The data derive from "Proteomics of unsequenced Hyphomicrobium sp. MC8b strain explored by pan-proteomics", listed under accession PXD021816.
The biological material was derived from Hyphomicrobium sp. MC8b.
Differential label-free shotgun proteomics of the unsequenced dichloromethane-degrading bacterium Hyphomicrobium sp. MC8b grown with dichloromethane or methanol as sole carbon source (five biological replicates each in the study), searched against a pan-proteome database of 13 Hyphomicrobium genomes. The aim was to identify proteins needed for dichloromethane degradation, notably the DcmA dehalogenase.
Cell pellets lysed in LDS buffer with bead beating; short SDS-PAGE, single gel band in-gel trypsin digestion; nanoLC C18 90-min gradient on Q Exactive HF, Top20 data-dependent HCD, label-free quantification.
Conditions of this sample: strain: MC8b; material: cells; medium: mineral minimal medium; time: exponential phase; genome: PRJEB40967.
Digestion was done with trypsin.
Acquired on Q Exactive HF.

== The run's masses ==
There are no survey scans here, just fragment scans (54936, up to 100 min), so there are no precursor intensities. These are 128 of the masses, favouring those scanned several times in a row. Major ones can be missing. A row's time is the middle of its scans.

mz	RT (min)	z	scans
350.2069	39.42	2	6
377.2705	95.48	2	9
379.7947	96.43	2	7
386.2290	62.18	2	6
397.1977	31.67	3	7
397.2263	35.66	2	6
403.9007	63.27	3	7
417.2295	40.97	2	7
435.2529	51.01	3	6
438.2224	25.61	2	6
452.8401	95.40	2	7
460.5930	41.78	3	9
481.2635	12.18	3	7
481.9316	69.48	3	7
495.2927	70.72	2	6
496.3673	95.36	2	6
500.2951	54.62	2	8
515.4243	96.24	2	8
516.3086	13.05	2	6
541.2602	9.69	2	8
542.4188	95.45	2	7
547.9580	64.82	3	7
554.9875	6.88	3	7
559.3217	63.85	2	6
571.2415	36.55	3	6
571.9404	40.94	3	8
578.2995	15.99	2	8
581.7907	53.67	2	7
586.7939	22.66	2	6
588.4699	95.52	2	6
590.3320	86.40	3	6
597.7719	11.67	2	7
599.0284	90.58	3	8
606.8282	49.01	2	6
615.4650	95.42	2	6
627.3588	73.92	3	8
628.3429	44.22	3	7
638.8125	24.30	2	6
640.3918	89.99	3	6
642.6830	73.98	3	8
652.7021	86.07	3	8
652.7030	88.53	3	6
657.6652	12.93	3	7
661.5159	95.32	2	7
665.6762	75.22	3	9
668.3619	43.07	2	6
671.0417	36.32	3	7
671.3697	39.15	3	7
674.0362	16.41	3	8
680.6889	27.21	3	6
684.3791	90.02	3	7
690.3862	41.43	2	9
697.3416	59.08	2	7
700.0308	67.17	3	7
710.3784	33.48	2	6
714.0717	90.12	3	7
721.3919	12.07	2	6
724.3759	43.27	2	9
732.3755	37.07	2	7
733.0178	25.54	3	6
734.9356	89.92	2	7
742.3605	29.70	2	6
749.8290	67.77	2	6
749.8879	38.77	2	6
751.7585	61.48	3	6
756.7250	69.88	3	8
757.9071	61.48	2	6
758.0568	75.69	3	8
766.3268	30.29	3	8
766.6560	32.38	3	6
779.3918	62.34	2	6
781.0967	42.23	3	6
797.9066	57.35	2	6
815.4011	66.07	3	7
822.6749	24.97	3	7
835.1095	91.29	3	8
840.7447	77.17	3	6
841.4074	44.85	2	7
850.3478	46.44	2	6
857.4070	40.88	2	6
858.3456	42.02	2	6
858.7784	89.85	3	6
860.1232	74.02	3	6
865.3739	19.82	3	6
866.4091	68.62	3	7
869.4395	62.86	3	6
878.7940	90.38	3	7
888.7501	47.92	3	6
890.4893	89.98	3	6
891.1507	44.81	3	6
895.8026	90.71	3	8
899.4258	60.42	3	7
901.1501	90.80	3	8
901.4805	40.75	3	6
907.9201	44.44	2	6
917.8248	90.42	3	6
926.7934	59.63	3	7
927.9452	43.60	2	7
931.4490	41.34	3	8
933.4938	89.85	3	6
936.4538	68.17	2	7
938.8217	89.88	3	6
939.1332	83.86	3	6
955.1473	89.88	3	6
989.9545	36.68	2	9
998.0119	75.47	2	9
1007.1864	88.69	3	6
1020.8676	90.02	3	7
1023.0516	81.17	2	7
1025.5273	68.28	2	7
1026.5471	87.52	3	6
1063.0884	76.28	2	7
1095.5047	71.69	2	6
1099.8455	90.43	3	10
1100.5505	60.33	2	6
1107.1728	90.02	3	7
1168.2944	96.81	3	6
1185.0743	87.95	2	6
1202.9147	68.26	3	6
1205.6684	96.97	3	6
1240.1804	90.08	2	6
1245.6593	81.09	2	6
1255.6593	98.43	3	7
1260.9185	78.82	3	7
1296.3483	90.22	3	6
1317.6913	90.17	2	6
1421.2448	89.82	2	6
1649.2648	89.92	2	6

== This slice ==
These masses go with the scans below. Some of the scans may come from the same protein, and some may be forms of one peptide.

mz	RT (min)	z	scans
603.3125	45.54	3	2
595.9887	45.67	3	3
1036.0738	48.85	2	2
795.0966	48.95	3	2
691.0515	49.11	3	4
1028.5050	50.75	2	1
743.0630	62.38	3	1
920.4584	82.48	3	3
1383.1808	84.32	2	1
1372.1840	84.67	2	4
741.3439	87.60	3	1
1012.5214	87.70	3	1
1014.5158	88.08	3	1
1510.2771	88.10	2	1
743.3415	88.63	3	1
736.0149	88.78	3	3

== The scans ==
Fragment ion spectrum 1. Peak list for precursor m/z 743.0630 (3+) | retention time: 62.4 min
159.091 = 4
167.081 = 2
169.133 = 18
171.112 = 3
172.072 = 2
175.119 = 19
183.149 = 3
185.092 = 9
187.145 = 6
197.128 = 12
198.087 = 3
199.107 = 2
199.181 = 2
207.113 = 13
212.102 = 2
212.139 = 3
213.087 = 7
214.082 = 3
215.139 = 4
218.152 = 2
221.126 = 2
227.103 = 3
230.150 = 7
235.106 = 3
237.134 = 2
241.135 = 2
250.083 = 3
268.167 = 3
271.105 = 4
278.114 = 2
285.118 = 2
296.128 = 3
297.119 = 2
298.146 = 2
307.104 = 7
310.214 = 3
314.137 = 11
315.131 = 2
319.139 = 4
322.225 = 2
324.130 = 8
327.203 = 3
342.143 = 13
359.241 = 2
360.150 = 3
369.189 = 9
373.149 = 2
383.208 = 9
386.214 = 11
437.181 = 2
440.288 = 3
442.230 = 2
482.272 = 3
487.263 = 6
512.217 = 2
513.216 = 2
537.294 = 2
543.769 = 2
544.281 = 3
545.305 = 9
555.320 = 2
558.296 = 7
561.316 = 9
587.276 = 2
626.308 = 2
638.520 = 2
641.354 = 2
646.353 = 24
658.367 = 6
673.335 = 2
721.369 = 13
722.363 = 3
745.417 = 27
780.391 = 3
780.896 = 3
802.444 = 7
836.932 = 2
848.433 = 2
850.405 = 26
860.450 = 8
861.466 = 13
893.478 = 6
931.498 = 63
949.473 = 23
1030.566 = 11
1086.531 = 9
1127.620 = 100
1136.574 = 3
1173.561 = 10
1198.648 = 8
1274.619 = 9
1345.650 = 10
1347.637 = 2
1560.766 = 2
Assignments: {"175.119": "y1", "185.092": "a2", "213.087": "b2", "296.128": "b3-H2O", "314.137": "b3", "327.203": "internal PTK", "369.189": "y3-NH3", "386.214": "y3", "440.288": "internal PTKI", "442.230": "b4", "487.263": "y4", "537.294": "b5-H2O", "543.769": "y9++", "555.320": "b5", "558.296": "y5", "673.335": "y12++", "721.369": "y6", "780.391": "y14++", "780.896": "y14++ 13C", "836.932": "y15++", "850.405": "y7", "893.478": "y16++", "949.473": "y8", "1086.531": "y9", "1173.561": "y10", "1274.619": "y11", "1345.650": "y12"}
First choice: DPTKILTIATSHVEYATPNR, secure
Protein: Elongation factor Tu (tuf, A0A1I7ND00, Hyphomicrobium facile)

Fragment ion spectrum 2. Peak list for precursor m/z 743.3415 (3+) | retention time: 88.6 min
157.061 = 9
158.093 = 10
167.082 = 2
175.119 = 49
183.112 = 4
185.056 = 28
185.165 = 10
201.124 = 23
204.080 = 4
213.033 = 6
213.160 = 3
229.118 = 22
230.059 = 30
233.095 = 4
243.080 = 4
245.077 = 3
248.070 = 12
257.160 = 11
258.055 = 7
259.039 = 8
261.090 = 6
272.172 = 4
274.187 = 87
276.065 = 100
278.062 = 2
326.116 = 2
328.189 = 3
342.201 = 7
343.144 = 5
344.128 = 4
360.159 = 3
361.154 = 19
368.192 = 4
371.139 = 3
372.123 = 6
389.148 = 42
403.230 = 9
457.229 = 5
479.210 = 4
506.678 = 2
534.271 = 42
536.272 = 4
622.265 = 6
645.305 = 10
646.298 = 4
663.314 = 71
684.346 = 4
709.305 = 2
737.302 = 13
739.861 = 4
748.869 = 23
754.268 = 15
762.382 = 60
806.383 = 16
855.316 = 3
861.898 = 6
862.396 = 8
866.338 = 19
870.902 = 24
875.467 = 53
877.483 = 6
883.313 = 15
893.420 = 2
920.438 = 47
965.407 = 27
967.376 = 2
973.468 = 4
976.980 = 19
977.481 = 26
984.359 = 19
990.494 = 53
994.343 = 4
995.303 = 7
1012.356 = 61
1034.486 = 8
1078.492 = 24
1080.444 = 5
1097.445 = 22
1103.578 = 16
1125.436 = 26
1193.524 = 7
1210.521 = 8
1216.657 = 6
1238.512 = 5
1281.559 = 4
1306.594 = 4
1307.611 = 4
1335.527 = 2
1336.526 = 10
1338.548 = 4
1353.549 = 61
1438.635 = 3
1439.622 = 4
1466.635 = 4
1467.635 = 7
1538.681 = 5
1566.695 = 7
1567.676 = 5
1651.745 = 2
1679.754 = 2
Assignments: {"158.093": "y1-NH3", "175.119": "y1", "185.165": "internal IV-CO", "201.124": "internal DI-CO", "213.160": "internal IV", "229.118": "internal DI", "233.095": "internal EM-CO", "243.080": "internal EM-H2O", "248.070": "a2", "257.160": "y2-NH3", "258.055": "b2-H2O", "261.090": "internal EM", "274.187": "y2", "276.065": "b2", "328.189": "internal DIV", "342.201": "internal IVE", "360.159": "internal VEM", "361.154": "a3", "371.139": "b3-H2O", "389.148": "b3", "403.230": "y3", "457.229": "internal DIVE", "479.210": "internal IVED[+21.9819]", "534.271": "y4", "645.305": "y5-H2O", "663.314": "y5", "754.268": "b6", "762.382": "y6", "806.383": "y13++", "855.316": "a7", "861.898": "y14-H2O++", "862.396": "y14-NH3++", "870.902": "y14++", "875.467": "y7", "883.313": "b7", "920.438": "y15++", "973.468": "y8-NH3", "976.980": "y16++", "977.481": "y16++ 13C", "984.359": "a8", "990.494": "y8", "994.343": "b8-H2O", "1012.356": "b8", "1034.486": "y17++", "1097.445": "a9", "1103.578": "y9", "1125.436": "b9", "1216.657": "y10", "1353.549": "b11", "1438.635": "a12", "1466.635": "b12"}
First choice: C[+57.0215]DIVEDEELLDLVEMEVR, carrying a sodium ion in place of a proton (+21.982 Da) at an undetermined site, probable
Protein: Elongation factor Tu (tuf, A0A1I7ND00, Hyphomicrobium facile)

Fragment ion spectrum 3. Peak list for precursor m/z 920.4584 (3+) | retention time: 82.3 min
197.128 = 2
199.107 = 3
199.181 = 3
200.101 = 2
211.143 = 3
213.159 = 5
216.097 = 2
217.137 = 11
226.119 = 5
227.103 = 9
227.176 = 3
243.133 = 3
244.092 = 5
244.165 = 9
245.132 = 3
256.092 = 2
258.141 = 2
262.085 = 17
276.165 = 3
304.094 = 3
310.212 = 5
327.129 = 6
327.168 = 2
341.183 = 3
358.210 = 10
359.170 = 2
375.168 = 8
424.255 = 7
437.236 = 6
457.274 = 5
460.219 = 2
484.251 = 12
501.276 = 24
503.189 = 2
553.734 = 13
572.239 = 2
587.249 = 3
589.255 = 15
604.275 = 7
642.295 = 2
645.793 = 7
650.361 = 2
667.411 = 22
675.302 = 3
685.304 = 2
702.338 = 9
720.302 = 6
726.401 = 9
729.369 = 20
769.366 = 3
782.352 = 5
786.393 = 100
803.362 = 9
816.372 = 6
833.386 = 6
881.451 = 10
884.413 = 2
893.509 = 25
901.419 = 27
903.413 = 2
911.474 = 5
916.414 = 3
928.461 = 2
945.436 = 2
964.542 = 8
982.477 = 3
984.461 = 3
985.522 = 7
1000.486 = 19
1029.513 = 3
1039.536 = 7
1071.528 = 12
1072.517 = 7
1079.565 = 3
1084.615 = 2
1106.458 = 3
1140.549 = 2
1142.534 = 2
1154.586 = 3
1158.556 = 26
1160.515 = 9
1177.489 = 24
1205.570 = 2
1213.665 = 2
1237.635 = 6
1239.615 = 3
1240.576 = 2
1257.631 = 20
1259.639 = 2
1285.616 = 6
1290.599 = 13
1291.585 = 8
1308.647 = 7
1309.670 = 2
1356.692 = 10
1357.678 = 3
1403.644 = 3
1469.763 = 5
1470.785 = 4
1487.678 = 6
Assignments: {"199.181": "internal IL-CO", "200.101": "internal AQ", "213.159": "internal LV", "226.119": "internal PQ", "227.176": "internal IL", "244.092": "internal DGA", "262.085": "b2", "276.165": "y2", "304.094": "internal MDG", "327.168": "internal PQT", "375.168": "b3", "484.251": "y4-NH3", "501.276": "y4", "587.249": "b6-NH3", "604.275": "b6", "675.302": "b7", "729.369": "y6", "769.366": "y7-NH3", "786.393": "y7", "803.362": "b8", "901.419": "y8", "916.414": "b9-H2O", "982.477": "y9-H2O", "1000.486": "y9", "1071.528": "y10", "1106.458": "b11", "1140.549": "y11-H2O", "1158.556": "y11", "1177.489": "b12", "1239.615": "y12-H2O", "1240.576": "y12-NH3", "1257.631": "y12", "1290.599": "b13", "1356.692": "y13", "1403.644": "b14", "1469.763": "y14"}
First choice: NM[+15.9949]ITGAAQMDGAILVVSAVDGPMPQTR, secure
Protein: Elongation factor Tu (tuf, A0A1I7ND00, Hyphomicrobium facile)

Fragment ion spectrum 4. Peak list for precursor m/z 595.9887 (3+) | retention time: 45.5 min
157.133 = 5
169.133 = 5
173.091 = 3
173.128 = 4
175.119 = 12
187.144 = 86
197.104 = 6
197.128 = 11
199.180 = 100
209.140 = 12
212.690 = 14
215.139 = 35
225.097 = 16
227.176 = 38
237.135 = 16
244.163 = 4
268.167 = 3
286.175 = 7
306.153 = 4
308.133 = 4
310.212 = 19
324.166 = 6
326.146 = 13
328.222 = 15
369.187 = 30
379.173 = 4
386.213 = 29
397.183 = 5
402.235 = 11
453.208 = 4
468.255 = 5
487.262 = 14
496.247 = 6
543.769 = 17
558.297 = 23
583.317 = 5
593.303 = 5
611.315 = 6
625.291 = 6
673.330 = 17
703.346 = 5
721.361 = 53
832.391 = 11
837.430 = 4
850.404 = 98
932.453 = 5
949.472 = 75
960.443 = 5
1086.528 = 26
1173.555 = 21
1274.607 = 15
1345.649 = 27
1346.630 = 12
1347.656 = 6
Relative to scan 1, this peptide measures about 441.22 Da lighter. Recurring here: that scan's y7, y8, y9, y9++, y10, y11, y12 and y12++.
Assignments: {"173.091": "internal AT", "175.119": "y1", "187.144": "internal LT-CO", "197.104": "internal SH-CO", "197.128": "internal LT-H2O", "199.180": "a2", "209.140": "internal HV-CO", "215.139": "internal LT", "225.097": "internal SH", "227.176": "b2", "237.135": "internal HV", "268.167": "internal TIA-H2O", "286.175": "internal TIA", "306.153": "internal SHV-H2O", "308.133": "internal TSH-H2O", "310.212": "b3-H2O", "324.166": "internal SHV", "326.146": "internal TSH", "328.222": "b3", "369.187": "y3-NH3", "386.213": "y3", "397.183": "internal ATSH", "453.208": "internal SHVE", "487.262": "y4", "543.769": "y9++", "558.297": "y5", "673.330": "y12++", "703.346": "y6-H2O", "721.361": "y6", "832.391": "y7-H2O", "850.404": "y7", "932.453": "y8-NH3", "949.472": "y8", "1086.528": "y9", "1173.555": "y10", "1274.607": "y11", "1345.649": "y12"}
First choice: ILTIATSHVEYATPNR, secure
Protein: Elongation factor Tu (tuf, A0A1I7ND00, Hyphomicrobium facile)

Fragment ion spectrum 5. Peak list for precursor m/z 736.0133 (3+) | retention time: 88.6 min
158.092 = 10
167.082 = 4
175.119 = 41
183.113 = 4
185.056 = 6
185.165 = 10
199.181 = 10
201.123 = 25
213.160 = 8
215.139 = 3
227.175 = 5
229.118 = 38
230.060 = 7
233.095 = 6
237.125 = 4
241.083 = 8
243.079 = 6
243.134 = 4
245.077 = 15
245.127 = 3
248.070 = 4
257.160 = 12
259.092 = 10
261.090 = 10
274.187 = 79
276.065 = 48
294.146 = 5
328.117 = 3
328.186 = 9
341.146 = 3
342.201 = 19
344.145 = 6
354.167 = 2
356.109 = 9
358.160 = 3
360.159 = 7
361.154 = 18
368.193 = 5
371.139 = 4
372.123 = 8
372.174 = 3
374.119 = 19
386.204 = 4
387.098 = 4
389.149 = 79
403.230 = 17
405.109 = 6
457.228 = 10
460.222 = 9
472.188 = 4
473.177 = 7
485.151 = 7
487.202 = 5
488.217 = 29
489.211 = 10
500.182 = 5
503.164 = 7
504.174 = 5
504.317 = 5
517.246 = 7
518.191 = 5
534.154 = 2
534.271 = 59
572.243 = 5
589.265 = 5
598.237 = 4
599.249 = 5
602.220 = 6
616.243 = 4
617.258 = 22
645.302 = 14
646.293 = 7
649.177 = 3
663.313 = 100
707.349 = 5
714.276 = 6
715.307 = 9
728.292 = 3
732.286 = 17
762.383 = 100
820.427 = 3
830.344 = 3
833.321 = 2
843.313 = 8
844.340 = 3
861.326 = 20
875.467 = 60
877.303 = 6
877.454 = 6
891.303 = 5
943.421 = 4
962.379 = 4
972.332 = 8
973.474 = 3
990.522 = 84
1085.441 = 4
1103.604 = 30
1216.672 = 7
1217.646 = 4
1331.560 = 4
Relative to scan 2, this peptide measures about 21.98 Da lighter. Shared peaks include that scan's b3, y1, y2, y3, y4, y5, y6 and y7. Moved by the same mass: that scan's b6 to 732.286, b7 to 861.326, b11 to 1331.560.
Assignments: {"158.092": "y1-NH3", "175.119": "y1", "185.165": "internal IV-CO", "199.181": "internal LL-CO", "201.123": "internal DI-CO", "213.160": "internal IV", "215.139": "internal EL-CO", "227.175": "internal LL", "229.118": "internal DI", "233.095": "internal EM-CO", "241.083": "internal EE-H2O", "243.079": "internal EM-H2O", "243.134": "internal EL", "245.077": "internal ED", "248.070": "a2", "257.160": "y2-NH3", "259.092": "internal EE", "261.090": "internal EM", "274.187": "y2", "276.065": "b2", "328.186": "internal DIV", "342.201": "internal IVE", "344.145": "internal VED", "354.167": "internal EEL-H2O", "356.109": "internal EDE-H2O", "360.159": "internal VEM", "361.154": "a3", "371.139": "b3-H2O", "372.174": "internal EEL", "374.119": "internal EDE", "386.204": "y3-NH3", "389.149": "b3", "403.230": "y3", "457.228": "internal DIVE", "460.222": "a4", "487.202": "internal DEEL", "488.217": "b4", "503.164": "internal EDEE", "517.246": "y4-NH3", "534.271": "y4", "589.265": "a5", "599.249": "b5-H2O", "617.258": "b5", "645.302": "y5-H2O", "663.313": "y5", "714.276": "b6-H2O", "732.286": "b6", "762.383": "y6", "843.313": "b7-H2O", "861.326": "b7", "875.467": "y7", "973.474": "y8-NH3", "1085.441": "b9-H2O", "1331.560": "b11"}
First choice: C[+57.0215]DIVEDEELLDLVEMEVR, secure
Protein: Elongation factor Tu (tuf, A0A1I7ND00, Hyphomicrobium facile)

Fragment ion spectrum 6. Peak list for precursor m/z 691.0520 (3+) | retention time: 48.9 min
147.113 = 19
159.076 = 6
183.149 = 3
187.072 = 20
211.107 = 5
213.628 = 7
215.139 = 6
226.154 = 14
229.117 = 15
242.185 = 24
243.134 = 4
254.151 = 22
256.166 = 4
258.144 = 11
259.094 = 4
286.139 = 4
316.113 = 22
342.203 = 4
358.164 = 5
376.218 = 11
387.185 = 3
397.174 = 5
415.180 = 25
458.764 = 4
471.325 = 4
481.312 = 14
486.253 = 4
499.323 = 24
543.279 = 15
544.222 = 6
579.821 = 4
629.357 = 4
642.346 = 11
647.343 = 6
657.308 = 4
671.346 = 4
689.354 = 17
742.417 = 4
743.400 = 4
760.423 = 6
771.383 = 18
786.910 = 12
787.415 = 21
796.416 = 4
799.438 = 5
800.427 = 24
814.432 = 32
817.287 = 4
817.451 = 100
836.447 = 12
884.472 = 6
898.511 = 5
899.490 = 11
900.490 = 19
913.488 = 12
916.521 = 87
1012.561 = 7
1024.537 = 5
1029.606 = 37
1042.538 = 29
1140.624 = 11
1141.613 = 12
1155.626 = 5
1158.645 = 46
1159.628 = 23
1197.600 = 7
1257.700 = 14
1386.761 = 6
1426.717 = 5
Assignments: {"147.113": "y1", "159.076": "b2", "187.072": "internal GE", "211.107": "internal EV-H2O", "215.139": "internal TI", "229.117": "internal EV", "242.185": "internal IK", "243.134": "internal EI", "254.151": "b3-H2O", "258.144": "y2-NH3", "259.094": "internal EE", "286.139": "internal VGE", "316.113": "internal GEE", "342.203": "internal VEI", "376.218": "y3", "415.180": "internal VGEE", "458.764": "y8++", "471.325": "a5", "481.312": "b5-H2O", "499.323": "b5", "579.821": "y10++", "629.357": "y11++", "647.343": "y5", "742.417": "y6-H2O", "743.400": "y6-NH3", "760.423": "y6", "786.910": "y14++", "787.415": "y14++ 13C", "796.416": "b8-H2O", "799.438": "y7-H2O", "800.427": "y7-NH3", "814.432": "b8", "817.451": "y7", "836.447": "y15++", "898.511": "y8-H2O", "899.490": "y8-NH3", "900.490": "y16++", "913.488": "b9", "916.521": "y8", "1012.561": "y9-NH3", "1024.537": "b10-H2O", "1029.606": "y9", "1042.538": "b10", "1140.624": "y10-H2O", "1141.613": "y10-NH3", "1155.626": "b11", "1158.645": "y10", "1257.700": "y11", "1386.761": "y12"}
First choice: GTIKVGEEVEIVGIRDTQK, secure
Protein: a variant or close relative of Elongation factor Tu (tuf, A0A1I7ND00, Hyphomicrobium facile)

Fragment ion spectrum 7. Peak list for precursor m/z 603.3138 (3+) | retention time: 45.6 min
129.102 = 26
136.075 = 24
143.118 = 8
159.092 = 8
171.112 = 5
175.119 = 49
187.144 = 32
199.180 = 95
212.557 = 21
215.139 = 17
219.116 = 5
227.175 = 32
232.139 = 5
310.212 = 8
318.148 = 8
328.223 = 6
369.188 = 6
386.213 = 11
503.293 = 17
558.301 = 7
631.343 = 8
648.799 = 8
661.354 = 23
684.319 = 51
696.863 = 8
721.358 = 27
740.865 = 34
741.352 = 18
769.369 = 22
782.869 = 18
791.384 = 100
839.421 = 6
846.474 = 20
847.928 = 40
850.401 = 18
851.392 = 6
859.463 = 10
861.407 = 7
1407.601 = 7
Assignments: -
First choice: no peptide assigned

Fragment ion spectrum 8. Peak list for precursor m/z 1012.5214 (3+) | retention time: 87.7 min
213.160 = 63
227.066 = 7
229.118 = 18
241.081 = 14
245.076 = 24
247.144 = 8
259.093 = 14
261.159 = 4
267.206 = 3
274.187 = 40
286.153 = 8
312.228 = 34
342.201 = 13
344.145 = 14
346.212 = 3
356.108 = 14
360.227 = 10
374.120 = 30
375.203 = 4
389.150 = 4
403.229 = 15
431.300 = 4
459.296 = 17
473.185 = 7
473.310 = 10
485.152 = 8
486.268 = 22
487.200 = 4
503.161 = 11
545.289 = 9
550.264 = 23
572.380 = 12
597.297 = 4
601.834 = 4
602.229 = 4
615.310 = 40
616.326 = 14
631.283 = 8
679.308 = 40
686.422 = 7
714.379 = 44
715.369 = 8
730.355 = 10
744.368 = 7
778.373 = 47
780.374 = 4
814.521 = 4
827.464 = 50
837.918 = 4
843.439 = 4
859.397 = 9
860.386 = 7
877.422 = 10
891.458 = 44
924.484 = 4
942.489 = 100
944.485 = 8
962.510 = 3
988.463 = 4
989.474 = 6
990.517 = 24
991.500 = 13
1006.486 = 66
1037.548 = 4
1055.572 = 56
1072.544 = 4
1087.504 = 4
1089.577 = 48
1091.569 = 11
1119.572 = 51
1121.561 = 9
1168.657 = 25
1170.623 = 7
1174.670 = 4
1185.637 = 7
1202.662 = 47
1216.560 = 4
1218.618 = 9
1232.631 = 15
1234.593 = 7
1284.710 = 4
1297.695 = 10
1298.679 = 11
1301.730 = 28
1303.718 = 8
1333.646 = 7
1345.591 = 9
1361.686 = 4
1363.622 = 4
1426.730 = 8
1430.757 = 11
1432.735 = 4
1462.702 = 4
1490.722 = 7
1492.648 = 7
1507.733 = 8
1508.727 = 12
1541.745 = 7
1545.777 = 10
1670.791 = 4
Assignments: {"213.160": "b2", "227.066": "internal ED-H2O", "229.118": "internal DI", "241.081": "internal EE-H2O", "245.076": "internal ED", "247.144": "internal VF", "259.093": "internal EE", "261.159": "internal FL", "274.187": "y2", "312.228": "b3", "342.201": "internal IVE", "344.145": "internal VED", "346.212": "internal VVF", "356.108": "internal EDE-H2O", "360.227": "internal VFL", "374.120": "internal EDE", "375.203": "internal FLN", "389.150": "internal C[+57.0215]DI", "403.229": "y3", "431.300": "a4", "459.296": "b4", "473.185": "internal VEDE", "486.268": "y4-CH4SO", "487.200": "internal DEEL", "503.161": "internal EDEE", "545.289": "b9++", "550.264": "y4", "572.380": "b5", "601.834": "b10++", "615.310": "y5-CH4SO", "679.308": "y5", "686.422": "b6", "714.379": "y6-CH4SO", "778.373": "y6", "814.521": "b7", "827.464": "y7-CH4SO", "837.918": "b14++", "859.397": "y14-NH3++", "891.458": "y7", "942.489": "y8-CH4SO", "1006.486": "y8", "1055.572": "y9-CH4SO", "1072.544": "b9-NH3", "1089.577": "b9", "1119.572": "y9", "1168.657": "y10-CH4SO", "1174.670": "a10", "1185.637": "b10-NH3", "1202.662": "b10", "1284.710": "b11-NH3", "1297.695": "y11-CH4SO", "1301.730": "b11", "1361.686": "y11", "1430.757": "b12", "1490.722": "y12"}
First choice: IVVFLNKC[+57.0215]DIVEDEELLDLVEM[+15.9949]EVR, probable; IVVFLNKC[+57.0215]DIVEDQELLDLVEM[+15.9949]EVR picked at isotope +1, outside chance
The fragments do not clearly separate these candidates.
Protein: Elongation factor Tu (tuf, A0A1I7ND00, Hyphomicrobium facile)

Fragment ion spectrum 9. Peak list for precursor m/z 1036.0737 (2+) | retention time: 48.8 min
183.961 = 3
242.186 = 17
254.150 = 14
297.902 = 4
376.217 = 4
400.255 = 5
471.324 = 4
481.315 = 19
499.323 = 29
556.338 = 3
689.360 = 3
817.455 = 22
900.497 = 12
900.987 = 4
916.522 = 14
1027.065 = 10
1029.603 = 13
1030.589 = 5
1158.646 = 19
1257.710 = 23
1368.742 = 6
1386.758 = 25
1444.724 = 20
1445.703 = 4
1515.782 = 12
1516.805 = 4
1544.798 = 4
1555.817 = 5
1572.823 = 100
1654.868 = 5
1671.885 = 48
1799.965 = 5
Same neutral mass as scan 6, at another charge and at about the same time. The peaks in common include scan 6's y3, y7, y8, y9, y10, y11, y12 and y16++.
Assignments: {"242.186": "internal IK", "254.150": "b3-H2O", "376.217": "y3", "400.255": "b4", "481.315": "b5-H2O", "499.323": "b5", "556.338": "b6", "817.455": "y7", "900.497": "y16++", "916.522": "y8", "1027.065": "prec-H2O++", "1029.603": "y9", "1158.646": "y10", "1257.710": "y11", "1368.742": "y12-H2O", "1386.758": "y12", "1515.782": "y13", "1555.817": "y14-NH3", "1572.823": "y14", "1654.868": "y15-NH3", "1671.885": "y15", "1799.965": "y16"}
First choice: GTIKVGEEVEIVGIRDTQK, secure
Protein: a variant or close relative of Elongation factor Tu (tuf, A0A1I7ND00, Hyphomicrobium facile)

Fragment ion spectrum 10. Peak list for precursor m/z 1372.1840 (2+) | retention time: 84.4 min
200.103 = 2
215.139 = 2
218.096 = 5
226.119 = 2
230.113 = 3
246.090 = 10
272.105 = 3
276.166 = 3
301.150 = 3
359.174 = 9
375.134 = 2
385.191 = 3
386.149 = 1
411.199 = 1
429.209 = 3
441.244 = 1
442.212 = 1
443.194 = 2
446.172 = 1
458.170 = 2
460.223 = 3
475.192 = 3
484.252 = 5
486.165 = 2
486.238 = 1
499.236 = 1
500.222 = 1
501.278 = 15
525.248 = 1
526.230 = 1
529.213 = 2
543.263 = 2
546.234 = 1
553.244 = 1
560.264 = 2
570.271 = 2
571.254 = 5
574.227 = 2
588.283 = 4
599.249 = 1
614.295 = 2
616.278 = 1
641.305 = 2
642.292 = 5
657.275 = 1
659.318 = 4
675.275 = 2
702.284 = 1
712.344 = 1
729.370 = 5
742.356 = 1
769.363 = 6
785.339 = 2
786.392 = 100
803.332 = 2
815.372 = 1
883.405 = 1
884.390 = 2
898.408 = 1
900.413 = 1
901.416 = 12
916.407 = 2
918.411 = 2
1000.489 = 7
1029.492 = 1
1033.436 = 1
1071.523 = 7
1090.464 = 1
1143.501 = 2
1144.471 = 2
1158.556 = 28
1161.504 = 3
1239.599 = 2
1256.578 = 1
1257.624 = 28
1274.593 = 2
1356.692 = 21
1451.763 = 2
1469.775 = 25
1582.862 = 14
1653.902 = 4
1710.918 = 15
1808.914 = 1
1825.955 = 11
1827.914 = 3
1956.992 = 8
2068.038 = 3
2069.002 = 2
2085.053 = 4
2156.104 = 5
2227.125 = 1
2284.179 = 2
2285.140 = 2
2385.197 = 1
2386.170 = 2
Compared with scan 3, this peptide measures about 16.00 Da lighter. The peaks in common include scan 3's y7, y8, y9, y10, y11, y12, y13 and y14. Shifted by that mass: that scan's b2 to 246.090, b3 to 359.174, b6 to 588.283, b7 to 659.318, b11 to 1090.464.
Assignments: {"200.103": "internal AQ", "215.139": "internal IT", "218.096": "a2", "226.119": "internal PQ", "230.113": "internal QT", "246.090": "b2", "276.166": "y2", "301.150": "internal TGAA", "359.174": "b3", "375.134": "internal QMD", "442.212": "b4-H2O", "443.194": "b4-NH3", "446.172": "internal AQMD", "460.223": "b4", "484.252": "y4-NH3", "499.236": "b5-H2O", "500.222": "b5-NH3", "501.278": "y4", "570.271": "b6-H2O", "571.254": "b6-NH3", "588.283": "b6", "641.305": "b7-H2O", "642.292": "b7-NH3", "659.318": "b7", "712.344": "y6-NH3", "729.370": "y6", "769.363": "b8-H2O", "786.392": "y7", "883.405": "y8-H2O", "884.390": "y8-NH3", "900.413": "b9-H2O", "901.416": "y8", "918.411": "b9", "1000.489": "y9", "1033.436": "b10", "1071.523": "y10", "1090.464": "b11", "1143.501": "b12-H2O", "1144.471": "b12-NH3", "1158.556": "y11", "1161.504": "b12", "1239.599": "y12-H2O", "1256.578": "b13-H2O", "1257.624": "y12", "1274.593": "b13", "1356.692": "y13", "1451.763": "y14-H2O", "1469.775": "y14", "1582.862": "y15", "1653.902": "y16", "1710.918": "y17", "1808.914": "y18-NH3", "1825.955": "y18", "1956.992": "y19", "2068.038": "y20-NH3", "2085.053": "y20", "2156.104": "y21", "2227.125": "y22", "2385.197": "y24"}
First choice: NMITGAAQMDGAILVVSAVDGPMPQTR, secure
Protein: Elongation factor Tu (tuf, A0A1I7ND00, Hyphomicrobium facile)

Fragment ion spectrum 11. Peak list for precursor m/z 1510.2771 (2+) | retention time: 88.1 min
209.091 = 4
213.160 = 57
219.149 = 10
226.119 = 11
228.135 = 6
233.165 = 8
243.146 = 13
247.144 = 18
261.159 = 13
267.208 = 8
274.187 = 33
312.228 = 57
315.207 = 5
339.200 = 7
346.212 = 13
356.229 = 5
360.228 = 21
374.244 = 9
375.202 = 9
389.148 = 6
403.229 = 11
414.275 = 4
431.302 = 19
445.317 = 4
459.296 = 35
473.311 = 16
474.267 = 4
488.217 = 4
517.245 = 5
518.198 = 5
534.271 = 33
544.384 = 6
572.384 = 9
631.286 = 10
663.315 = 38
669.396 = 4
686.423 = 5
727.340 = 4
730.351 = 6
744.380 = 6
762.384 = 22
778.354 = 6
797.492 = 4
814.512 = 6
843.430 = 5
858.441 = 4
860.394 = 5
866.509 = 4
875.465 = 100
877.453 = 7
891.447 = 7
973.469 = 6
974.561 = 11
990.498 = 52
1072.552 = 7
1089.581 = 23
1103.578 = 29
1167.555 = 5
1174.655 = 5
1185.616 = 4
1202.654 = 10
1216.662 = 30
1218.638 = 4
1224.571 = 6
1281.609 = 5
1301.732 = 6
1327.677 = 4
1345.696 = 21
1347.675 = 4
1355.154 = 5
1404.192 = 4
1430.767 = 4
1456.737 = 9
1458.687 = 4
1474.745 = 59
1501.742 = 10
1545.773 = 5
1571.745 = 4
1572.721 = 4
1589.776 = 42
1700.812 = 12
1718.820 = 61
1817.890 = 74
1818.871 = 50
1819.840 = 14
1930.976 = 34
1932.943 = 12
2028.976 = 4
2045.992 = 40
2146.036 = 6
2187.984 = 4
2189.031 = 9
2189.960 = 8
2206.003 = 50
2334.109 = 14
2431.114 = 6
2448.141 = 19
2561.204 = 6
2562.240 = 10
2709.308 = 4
Against scan 8, this peptide measures about 16.00 Da lighter. Recurring here: scan 8's b6, b7, b9, b10, b11, b12, y2 and y3. Shifted by that mass: that scan's y4 to 534.271, y5 to 663.315, y6 to 762.384, y7 to 875.465, y8 to 990.498.
Assignments: {"213.160": "b2", "219.149": "internal VF-CO", "228.135": "internal LN", "233.165": "internal FL-CO", "243.146": "internal NK", "247.144": "internal VF", "261.159": "internal FL", "274.187": "y2", "312.228": "b3", "346.212": "internal VVF", "356.229": "internal LNK", "360.228": "internal VFL", "375.202": "internal FLN", "389.148": "internal C[+57.0215]DI", "403.229": "y3", "431.302": "a4", "459.296": "b4", "474.267": "internal VFLN", "488.217": "internal C[+57.0215]DIV", "517.245": "y4-NH3", "518.198": "internal NKC[+57.0215]D", "534.271": "y4", "544.384": "a5", "572.384": "b5", "663.315": "y5", "669.396": "b6-NH3", "686.423": "b6", "744.380": "y6-H2O", "762.384": "y6", "797.492": "b7-NH3", "814.512": "b7", "858.441": "y7-NH3", "875.465": "y7", "973.469": "y8-NH3", "974.561": "b8", "990.498": "y8", "1072.552": "b9-NH3", "1089.581": "b9", "1103.578": "y9", "1167.555": "y19++", "1185.616": "b10-NH3", "1202.654": "b10", "1216.662": "y10", "1224.571": "y20++", "1301.732": "b11", "1327.677": "y11-H2O", "1345.696": "y11", "1404.192": "y23++", "1430.767": "b12", "1456.737": "y12-H2O", "1474.745": "y12", "1501.742": "prec-NH3++", "1545.773": "b13", "1571.745": "y13-H2O", "1572.721": "y13-NH3", "1589.776": "y13", "1700.812": "y14-H2O", "1718.820": "y14", "1817.890": "y15", "1930.976": "y16", "2028.976": "y17-NH3", "2045.992": "y17", "2187.984": "y18-H2O", "2189.031": "y18-NH3", "2206.003": "y18", "2334.109": "y19", "2431.114": "y20-NH3", "2448.141": "y20", "2561.204": "y21"}
First choice: IVVFLNKC[+57.0215]DIVEDEELLDLVEMEVR, secure
Protein: Elongation factor Tu (tuf, A0A1I7ND00, Hyphomicrobium facile)

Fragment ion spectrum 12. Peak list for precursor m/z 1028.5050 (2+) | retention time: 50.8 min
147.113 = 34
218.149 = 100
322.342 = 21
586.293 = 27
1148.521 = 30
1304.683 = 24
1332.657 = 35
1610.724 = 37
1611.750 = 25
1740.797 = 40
Assignments: {"147.113": "y1", "218.149": "y2", "586.293": "b6", "1148.521": "b11", "1332.657": "b13", "1610.724": "b15"}
First choice: VSADRGWTSTSIAYDEVAK, probable
Protein: Elongation factor Tu (tuf, A0A1I7ND00, Hyphomicrobium facile)

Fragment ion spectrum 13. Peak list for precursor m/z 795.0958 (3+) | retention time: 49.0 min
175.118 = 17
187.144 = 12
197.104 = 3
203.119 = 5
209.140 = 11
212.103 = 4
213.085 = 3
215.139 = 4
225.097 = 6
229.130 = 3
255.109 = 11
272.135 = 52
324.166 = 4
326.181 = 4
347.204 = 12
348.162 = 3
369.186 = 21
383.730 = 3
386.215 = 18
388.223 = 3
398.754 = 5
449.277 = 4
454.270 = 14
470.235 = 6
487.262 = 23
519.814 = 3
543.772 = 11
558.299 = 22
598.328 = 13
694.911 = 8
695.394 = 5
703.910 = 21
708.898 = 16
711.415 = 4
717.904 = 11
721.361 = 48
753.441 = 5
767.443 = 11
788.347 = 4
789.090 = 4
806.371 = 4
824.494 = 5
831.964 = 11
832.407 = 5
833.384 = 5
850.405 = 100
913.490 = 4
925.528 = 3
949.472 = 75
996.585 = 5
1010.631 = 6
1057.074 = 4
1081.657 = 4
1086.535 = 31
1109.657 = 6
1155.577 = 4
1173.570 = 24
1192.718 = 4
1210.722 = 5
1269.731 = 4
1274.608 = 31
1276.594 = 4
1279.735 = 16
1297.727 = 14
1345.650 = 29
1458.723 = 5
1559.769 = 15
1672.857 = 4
Compared with scan 1, the neutral mass is about 156.10 Da heavier. The peaks in common include scan 1's y6, y7, y8, y9, y9++, y10, y11 and y12. Shifted by that mass: that scan's b2 to 369.186 (b3 here), b3 to 470.235 (b4 here), b4 to 598.328 (b5 here), b5 to 711.415 (b6 here).
Assignments: {"175.118": "y1", "187.144": "internal LT-CO", "197.104": "internal SH-CO", "212.103": "internal PN", "213.085": "internal DP", "215.139": "internal LT", "225.097": "internal SH", "255.109": "b2-NH3", "272.135": "b2", "324.166": "internal SHV", "347.204": "b6-H2O++", "369.186": "b3", "386.215": "y3", "454.270": "b8-H2O++", "470.235": "b4", "487.262": "y4", "519.814": "b9++", "543.772": "y9++", "558.299": "y5", "598.328": "b5", "708.898": "b13-H2O++", "711.415": "b6", "717.904": "b13++", "721.361": "y6", "767.443": "b14++", "789.090": "prec-H2O+++", "824.494": "b7", "831.964": "b15++", "832.407": "y7-H2O", "833.384": "y7-NH3", "850.405": "y7", "913.490": "b16++", "925.528": "b8", "949.472": "y8", "1086.535": "y9", "1109.657": "b10", "1173.570": "y10", "1192.718": "b11-H2O", "1210.722": "b11", "1274.608": "y11", "1279.735": "b12-H2O", "1297.727": "b12", "1345.650": "y12", "1458.723": "y13", "1559.769": "y14", "1672.857": "y15"}
First choice: RDPTKILTIATSHVEYATPNR, secure
Protein: Elongation factor Tu (tuf, A0A1I7ND00, Hyphomicrobium facile)

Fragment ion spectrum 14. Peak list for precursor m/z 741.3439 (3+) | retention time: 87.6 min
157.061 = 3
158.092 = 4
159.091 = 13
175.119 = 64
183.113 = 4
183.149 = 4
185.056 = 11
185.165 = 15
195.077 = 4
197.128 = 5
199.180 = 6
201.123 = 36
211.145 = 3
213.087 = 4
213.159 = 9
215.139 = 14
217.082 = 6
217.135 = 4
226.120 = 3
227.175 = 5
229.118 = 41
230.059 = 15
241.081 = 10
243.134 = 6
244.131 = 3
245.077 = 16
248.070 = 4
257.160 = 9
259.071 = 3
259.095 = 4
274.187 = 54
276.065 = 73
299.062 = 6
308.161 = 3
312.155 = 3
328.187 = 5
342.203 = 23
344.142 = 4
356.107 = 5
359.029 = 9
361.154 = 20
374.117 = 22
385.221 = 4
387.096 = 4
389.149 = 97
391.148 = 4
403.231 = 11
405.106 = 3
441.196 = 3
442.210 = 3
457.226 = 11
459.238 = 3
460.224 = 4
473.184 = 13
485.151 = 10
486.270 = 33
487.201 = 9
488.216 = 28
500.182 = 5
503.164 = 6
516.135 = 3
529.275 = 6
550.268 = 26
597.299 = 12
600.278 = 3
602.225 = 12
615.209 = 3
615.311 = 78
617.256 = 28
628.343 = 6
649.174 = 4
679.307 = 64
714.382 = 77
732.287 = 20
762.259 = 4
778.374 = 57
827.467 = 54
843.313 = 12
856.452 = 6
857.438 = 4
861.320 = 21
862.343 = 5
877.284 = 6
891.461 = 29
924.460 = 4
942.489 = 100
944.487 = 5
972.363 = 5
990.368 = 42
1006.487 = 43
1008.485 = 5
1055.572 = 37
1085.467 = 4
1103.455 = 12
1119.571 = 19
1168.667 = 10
Compared with scan 5, the neutral mass is about 15.99 Da heavier. Recurring here: scan 5's b2, b3, b4, b5, b6, y1, y2 and y3. Moved by the same mass: scan 5's y4 to 550.268, y5 to 679.307, y6 to 778.374, y7 to 891.461.
Assignments: {"158.092": "y1-NH3", "175.119": "y1", "185.165": "internal IV-CO", "199.180": "internal LL-CO", "201.123": "internal DI-CO", "213.159": "internal IV", "215.139": "internal EL-CO", "217.082": "internal ED-CO", "227.175": "internal LL", "229.118": "internal DI", "243.134": "internal EL", "245.077": "internal ED", "248.070": "a2", "257.160": "y2-NH3", "274.187": "y2", "276.065": "b2", "328.187": "internal DIV", "342.203": "internal IVE", "344.142": "internal VED", "356.107": "internal EDE-H2O", "361.154": "a3", "374.117": "internal EDE", "385.221": "y3-H2O", "389.149": "b3", "403.231": "y3", "457.226": "internal DIVE", "460.224": "a4", "486.270": "y4-CH4SO", "487.201": "internal DEEL", "488.216": "b4", "503.164": "internal EDEE", "550.268": "y4", "615.311": "y5-CH4SO", "617.256": "b5", "679.307": "y5", "714.382": "y6-CH4SO", "732.287": "b6", "778.374": "y6", "827.467": "y7-CH4SO", "843.313": "b7-H2O", "891.461": "y7", "942.489": "y8-CH4SO", "972.363": "b8-H2O", "990.368": "b8", "1006.487": "y8", "1055.572": "y9-CH4SO", "1103.455": "b9", "1119.571": "y9"}
First choice: C[+57.0215]DIVEDEELLDLVEM[+15.9949]EVR, secure
Protein: Elongation factor Tu (tuf, A0A1I7ND00, Hyphomicrobium facile)

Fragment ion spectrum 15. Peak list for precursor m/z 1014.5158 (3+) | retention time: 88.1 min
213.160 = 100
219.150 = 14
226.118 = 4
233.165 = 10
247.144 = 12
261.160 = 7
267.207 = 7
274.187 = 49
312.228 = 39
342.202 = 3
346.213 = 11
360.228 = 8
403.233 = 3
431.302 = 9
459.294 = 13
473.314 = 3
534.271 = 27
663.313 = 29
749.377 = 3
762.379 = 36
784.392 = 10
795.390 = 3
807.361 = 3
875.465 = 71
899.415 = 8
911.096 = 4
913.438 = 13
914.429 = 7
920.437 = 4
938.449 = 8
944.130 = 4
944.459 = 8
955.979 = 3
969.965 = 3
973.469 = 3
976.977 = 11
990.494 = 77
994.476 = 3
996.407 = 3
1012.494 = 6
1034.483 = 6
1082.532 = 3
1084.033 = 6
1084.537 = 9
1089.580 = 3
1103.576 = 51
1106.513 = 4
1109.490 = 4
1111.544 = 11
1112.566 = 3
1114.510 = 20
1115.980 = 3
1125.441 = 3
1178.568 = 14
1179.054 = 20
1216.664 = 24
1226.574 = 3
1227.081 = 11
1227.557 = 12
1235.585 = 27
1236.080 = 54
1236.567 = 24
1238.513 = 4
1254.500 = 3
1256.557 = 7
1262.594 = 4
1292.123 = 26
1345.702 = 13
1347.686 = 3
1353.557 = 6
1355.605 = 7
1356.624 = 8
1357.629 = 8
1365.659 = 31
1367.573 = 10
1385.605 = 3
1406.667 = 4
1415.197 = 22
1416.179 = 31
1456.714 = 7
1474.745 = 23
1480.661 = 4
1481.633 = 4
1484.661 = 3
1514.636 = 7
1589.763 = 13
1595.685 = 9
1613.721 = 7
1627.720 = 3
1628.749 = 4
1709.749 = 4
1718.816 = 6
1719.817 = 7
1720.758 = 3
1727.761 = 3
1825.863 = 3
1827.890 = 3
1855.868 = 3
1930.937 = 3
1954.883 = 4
Assignments: -
First choice: no reliable match

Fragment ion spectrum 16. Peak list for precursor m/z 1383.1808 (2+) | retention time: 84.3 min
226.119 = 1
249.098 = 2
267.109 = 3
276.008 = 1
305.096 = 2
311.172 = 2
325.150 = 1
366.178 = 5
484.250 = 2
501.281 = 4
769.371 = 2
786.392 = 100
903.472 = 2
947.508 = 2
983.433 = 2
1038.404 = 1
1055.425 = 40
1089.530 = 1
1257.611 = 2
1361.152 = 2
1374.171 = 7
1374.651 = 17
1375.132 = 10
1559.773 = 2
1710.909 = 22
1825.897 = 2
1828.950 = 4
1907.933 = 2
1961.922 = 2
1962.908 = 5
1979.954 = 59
Assignments: {"226.119": "internal PQ", "484.250": "y4-NH3", "501.281": "y4", "769.371": "b8-H2O", "786.392": "y7", "1038.404": "b10-NH3", "1055.425": "b10", "1089.530": "y21++", "1257.611": "y12", "1374.171": "prec-H2O++", "1374.651": "prec-NH3++", "1710.909": "y17", "1961.922": "b20-H2O", "1962.908": "b20-NH3", "1979.954": "b20"}
First choice: NMITGAAQMDGAILVVSAVDGPMPQTR + a sodium ion in place of a proton (+21.982 Da) (site open), uncertain
Protein: Elongation factor Tu (tuf, A0A1I7ND00, Hyphomicrobium facile), if the peptide is right

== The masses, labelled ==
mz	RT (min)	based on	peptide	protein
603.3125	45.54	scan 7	unassigned	-
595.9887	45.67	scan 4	ILTIATSHVEYATPNR	tuf
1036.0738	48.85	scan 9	GTIKVGEEVEIVGIRDTQK	a variant or close relative of tuf
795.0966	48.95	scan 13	RDPTKILTIATSHVEYATPNR	tuf
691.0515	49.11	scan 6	GTIKVGEEVEIVGIRDTQK	a variant or close relative of tuf
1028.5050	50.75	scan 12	VSADRGWTSTSIAYDEVAK	tuf
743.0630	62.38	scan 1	DPTKILTIATSHVEYATPNR	tuf
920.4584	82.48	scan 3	NM[+15.9949]ITGAAQMDGAILVVSAVDGPMPQTR	tuf
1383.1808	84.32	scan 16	NMITGAAQMDGAILVVSAVDGPMPQTR and a sodium ion in place of a proton (+21.982 Da), position not fixed by the fragments (only a guess)	tuf, if the peptide is right
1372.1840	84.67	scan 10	NMITGAAQMDGAILVVSAVDGPMPQTR	tuf
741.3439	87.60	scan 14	C[+57.0215]DIVEDEELLDLVEM[+15.9949]EVR	tuf
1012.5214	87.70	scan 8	IVVFLNKC[+57.0215]DIVEDEELLDLVEM[+15.9949]EVR	tuf
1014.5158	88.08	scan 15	unassigned	-
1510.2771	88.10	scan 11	IVVFLNKC[+57.0215]DIVEDEELLDLVEMEVR	tuf
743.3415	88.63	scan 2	C[+57.0215]DIVEDEELLDLVEMEVR + a sodium ion in place of a proton (+21.982 Da) (site open)	tuf
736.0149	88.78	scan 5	C[+57.0215]DIVEDEELLDLVEMEVR	tuf

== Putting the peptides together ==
- Scans 1, 2, 3, 4, 5, 6, 8, 9, 10, 11, 12, 13 and 14: 8 peptides of Elongation factor Tu (tuf, A0A1I7ND00, Hyphomicrobium facile) or of its close relatives. Scan 16 may belong here too.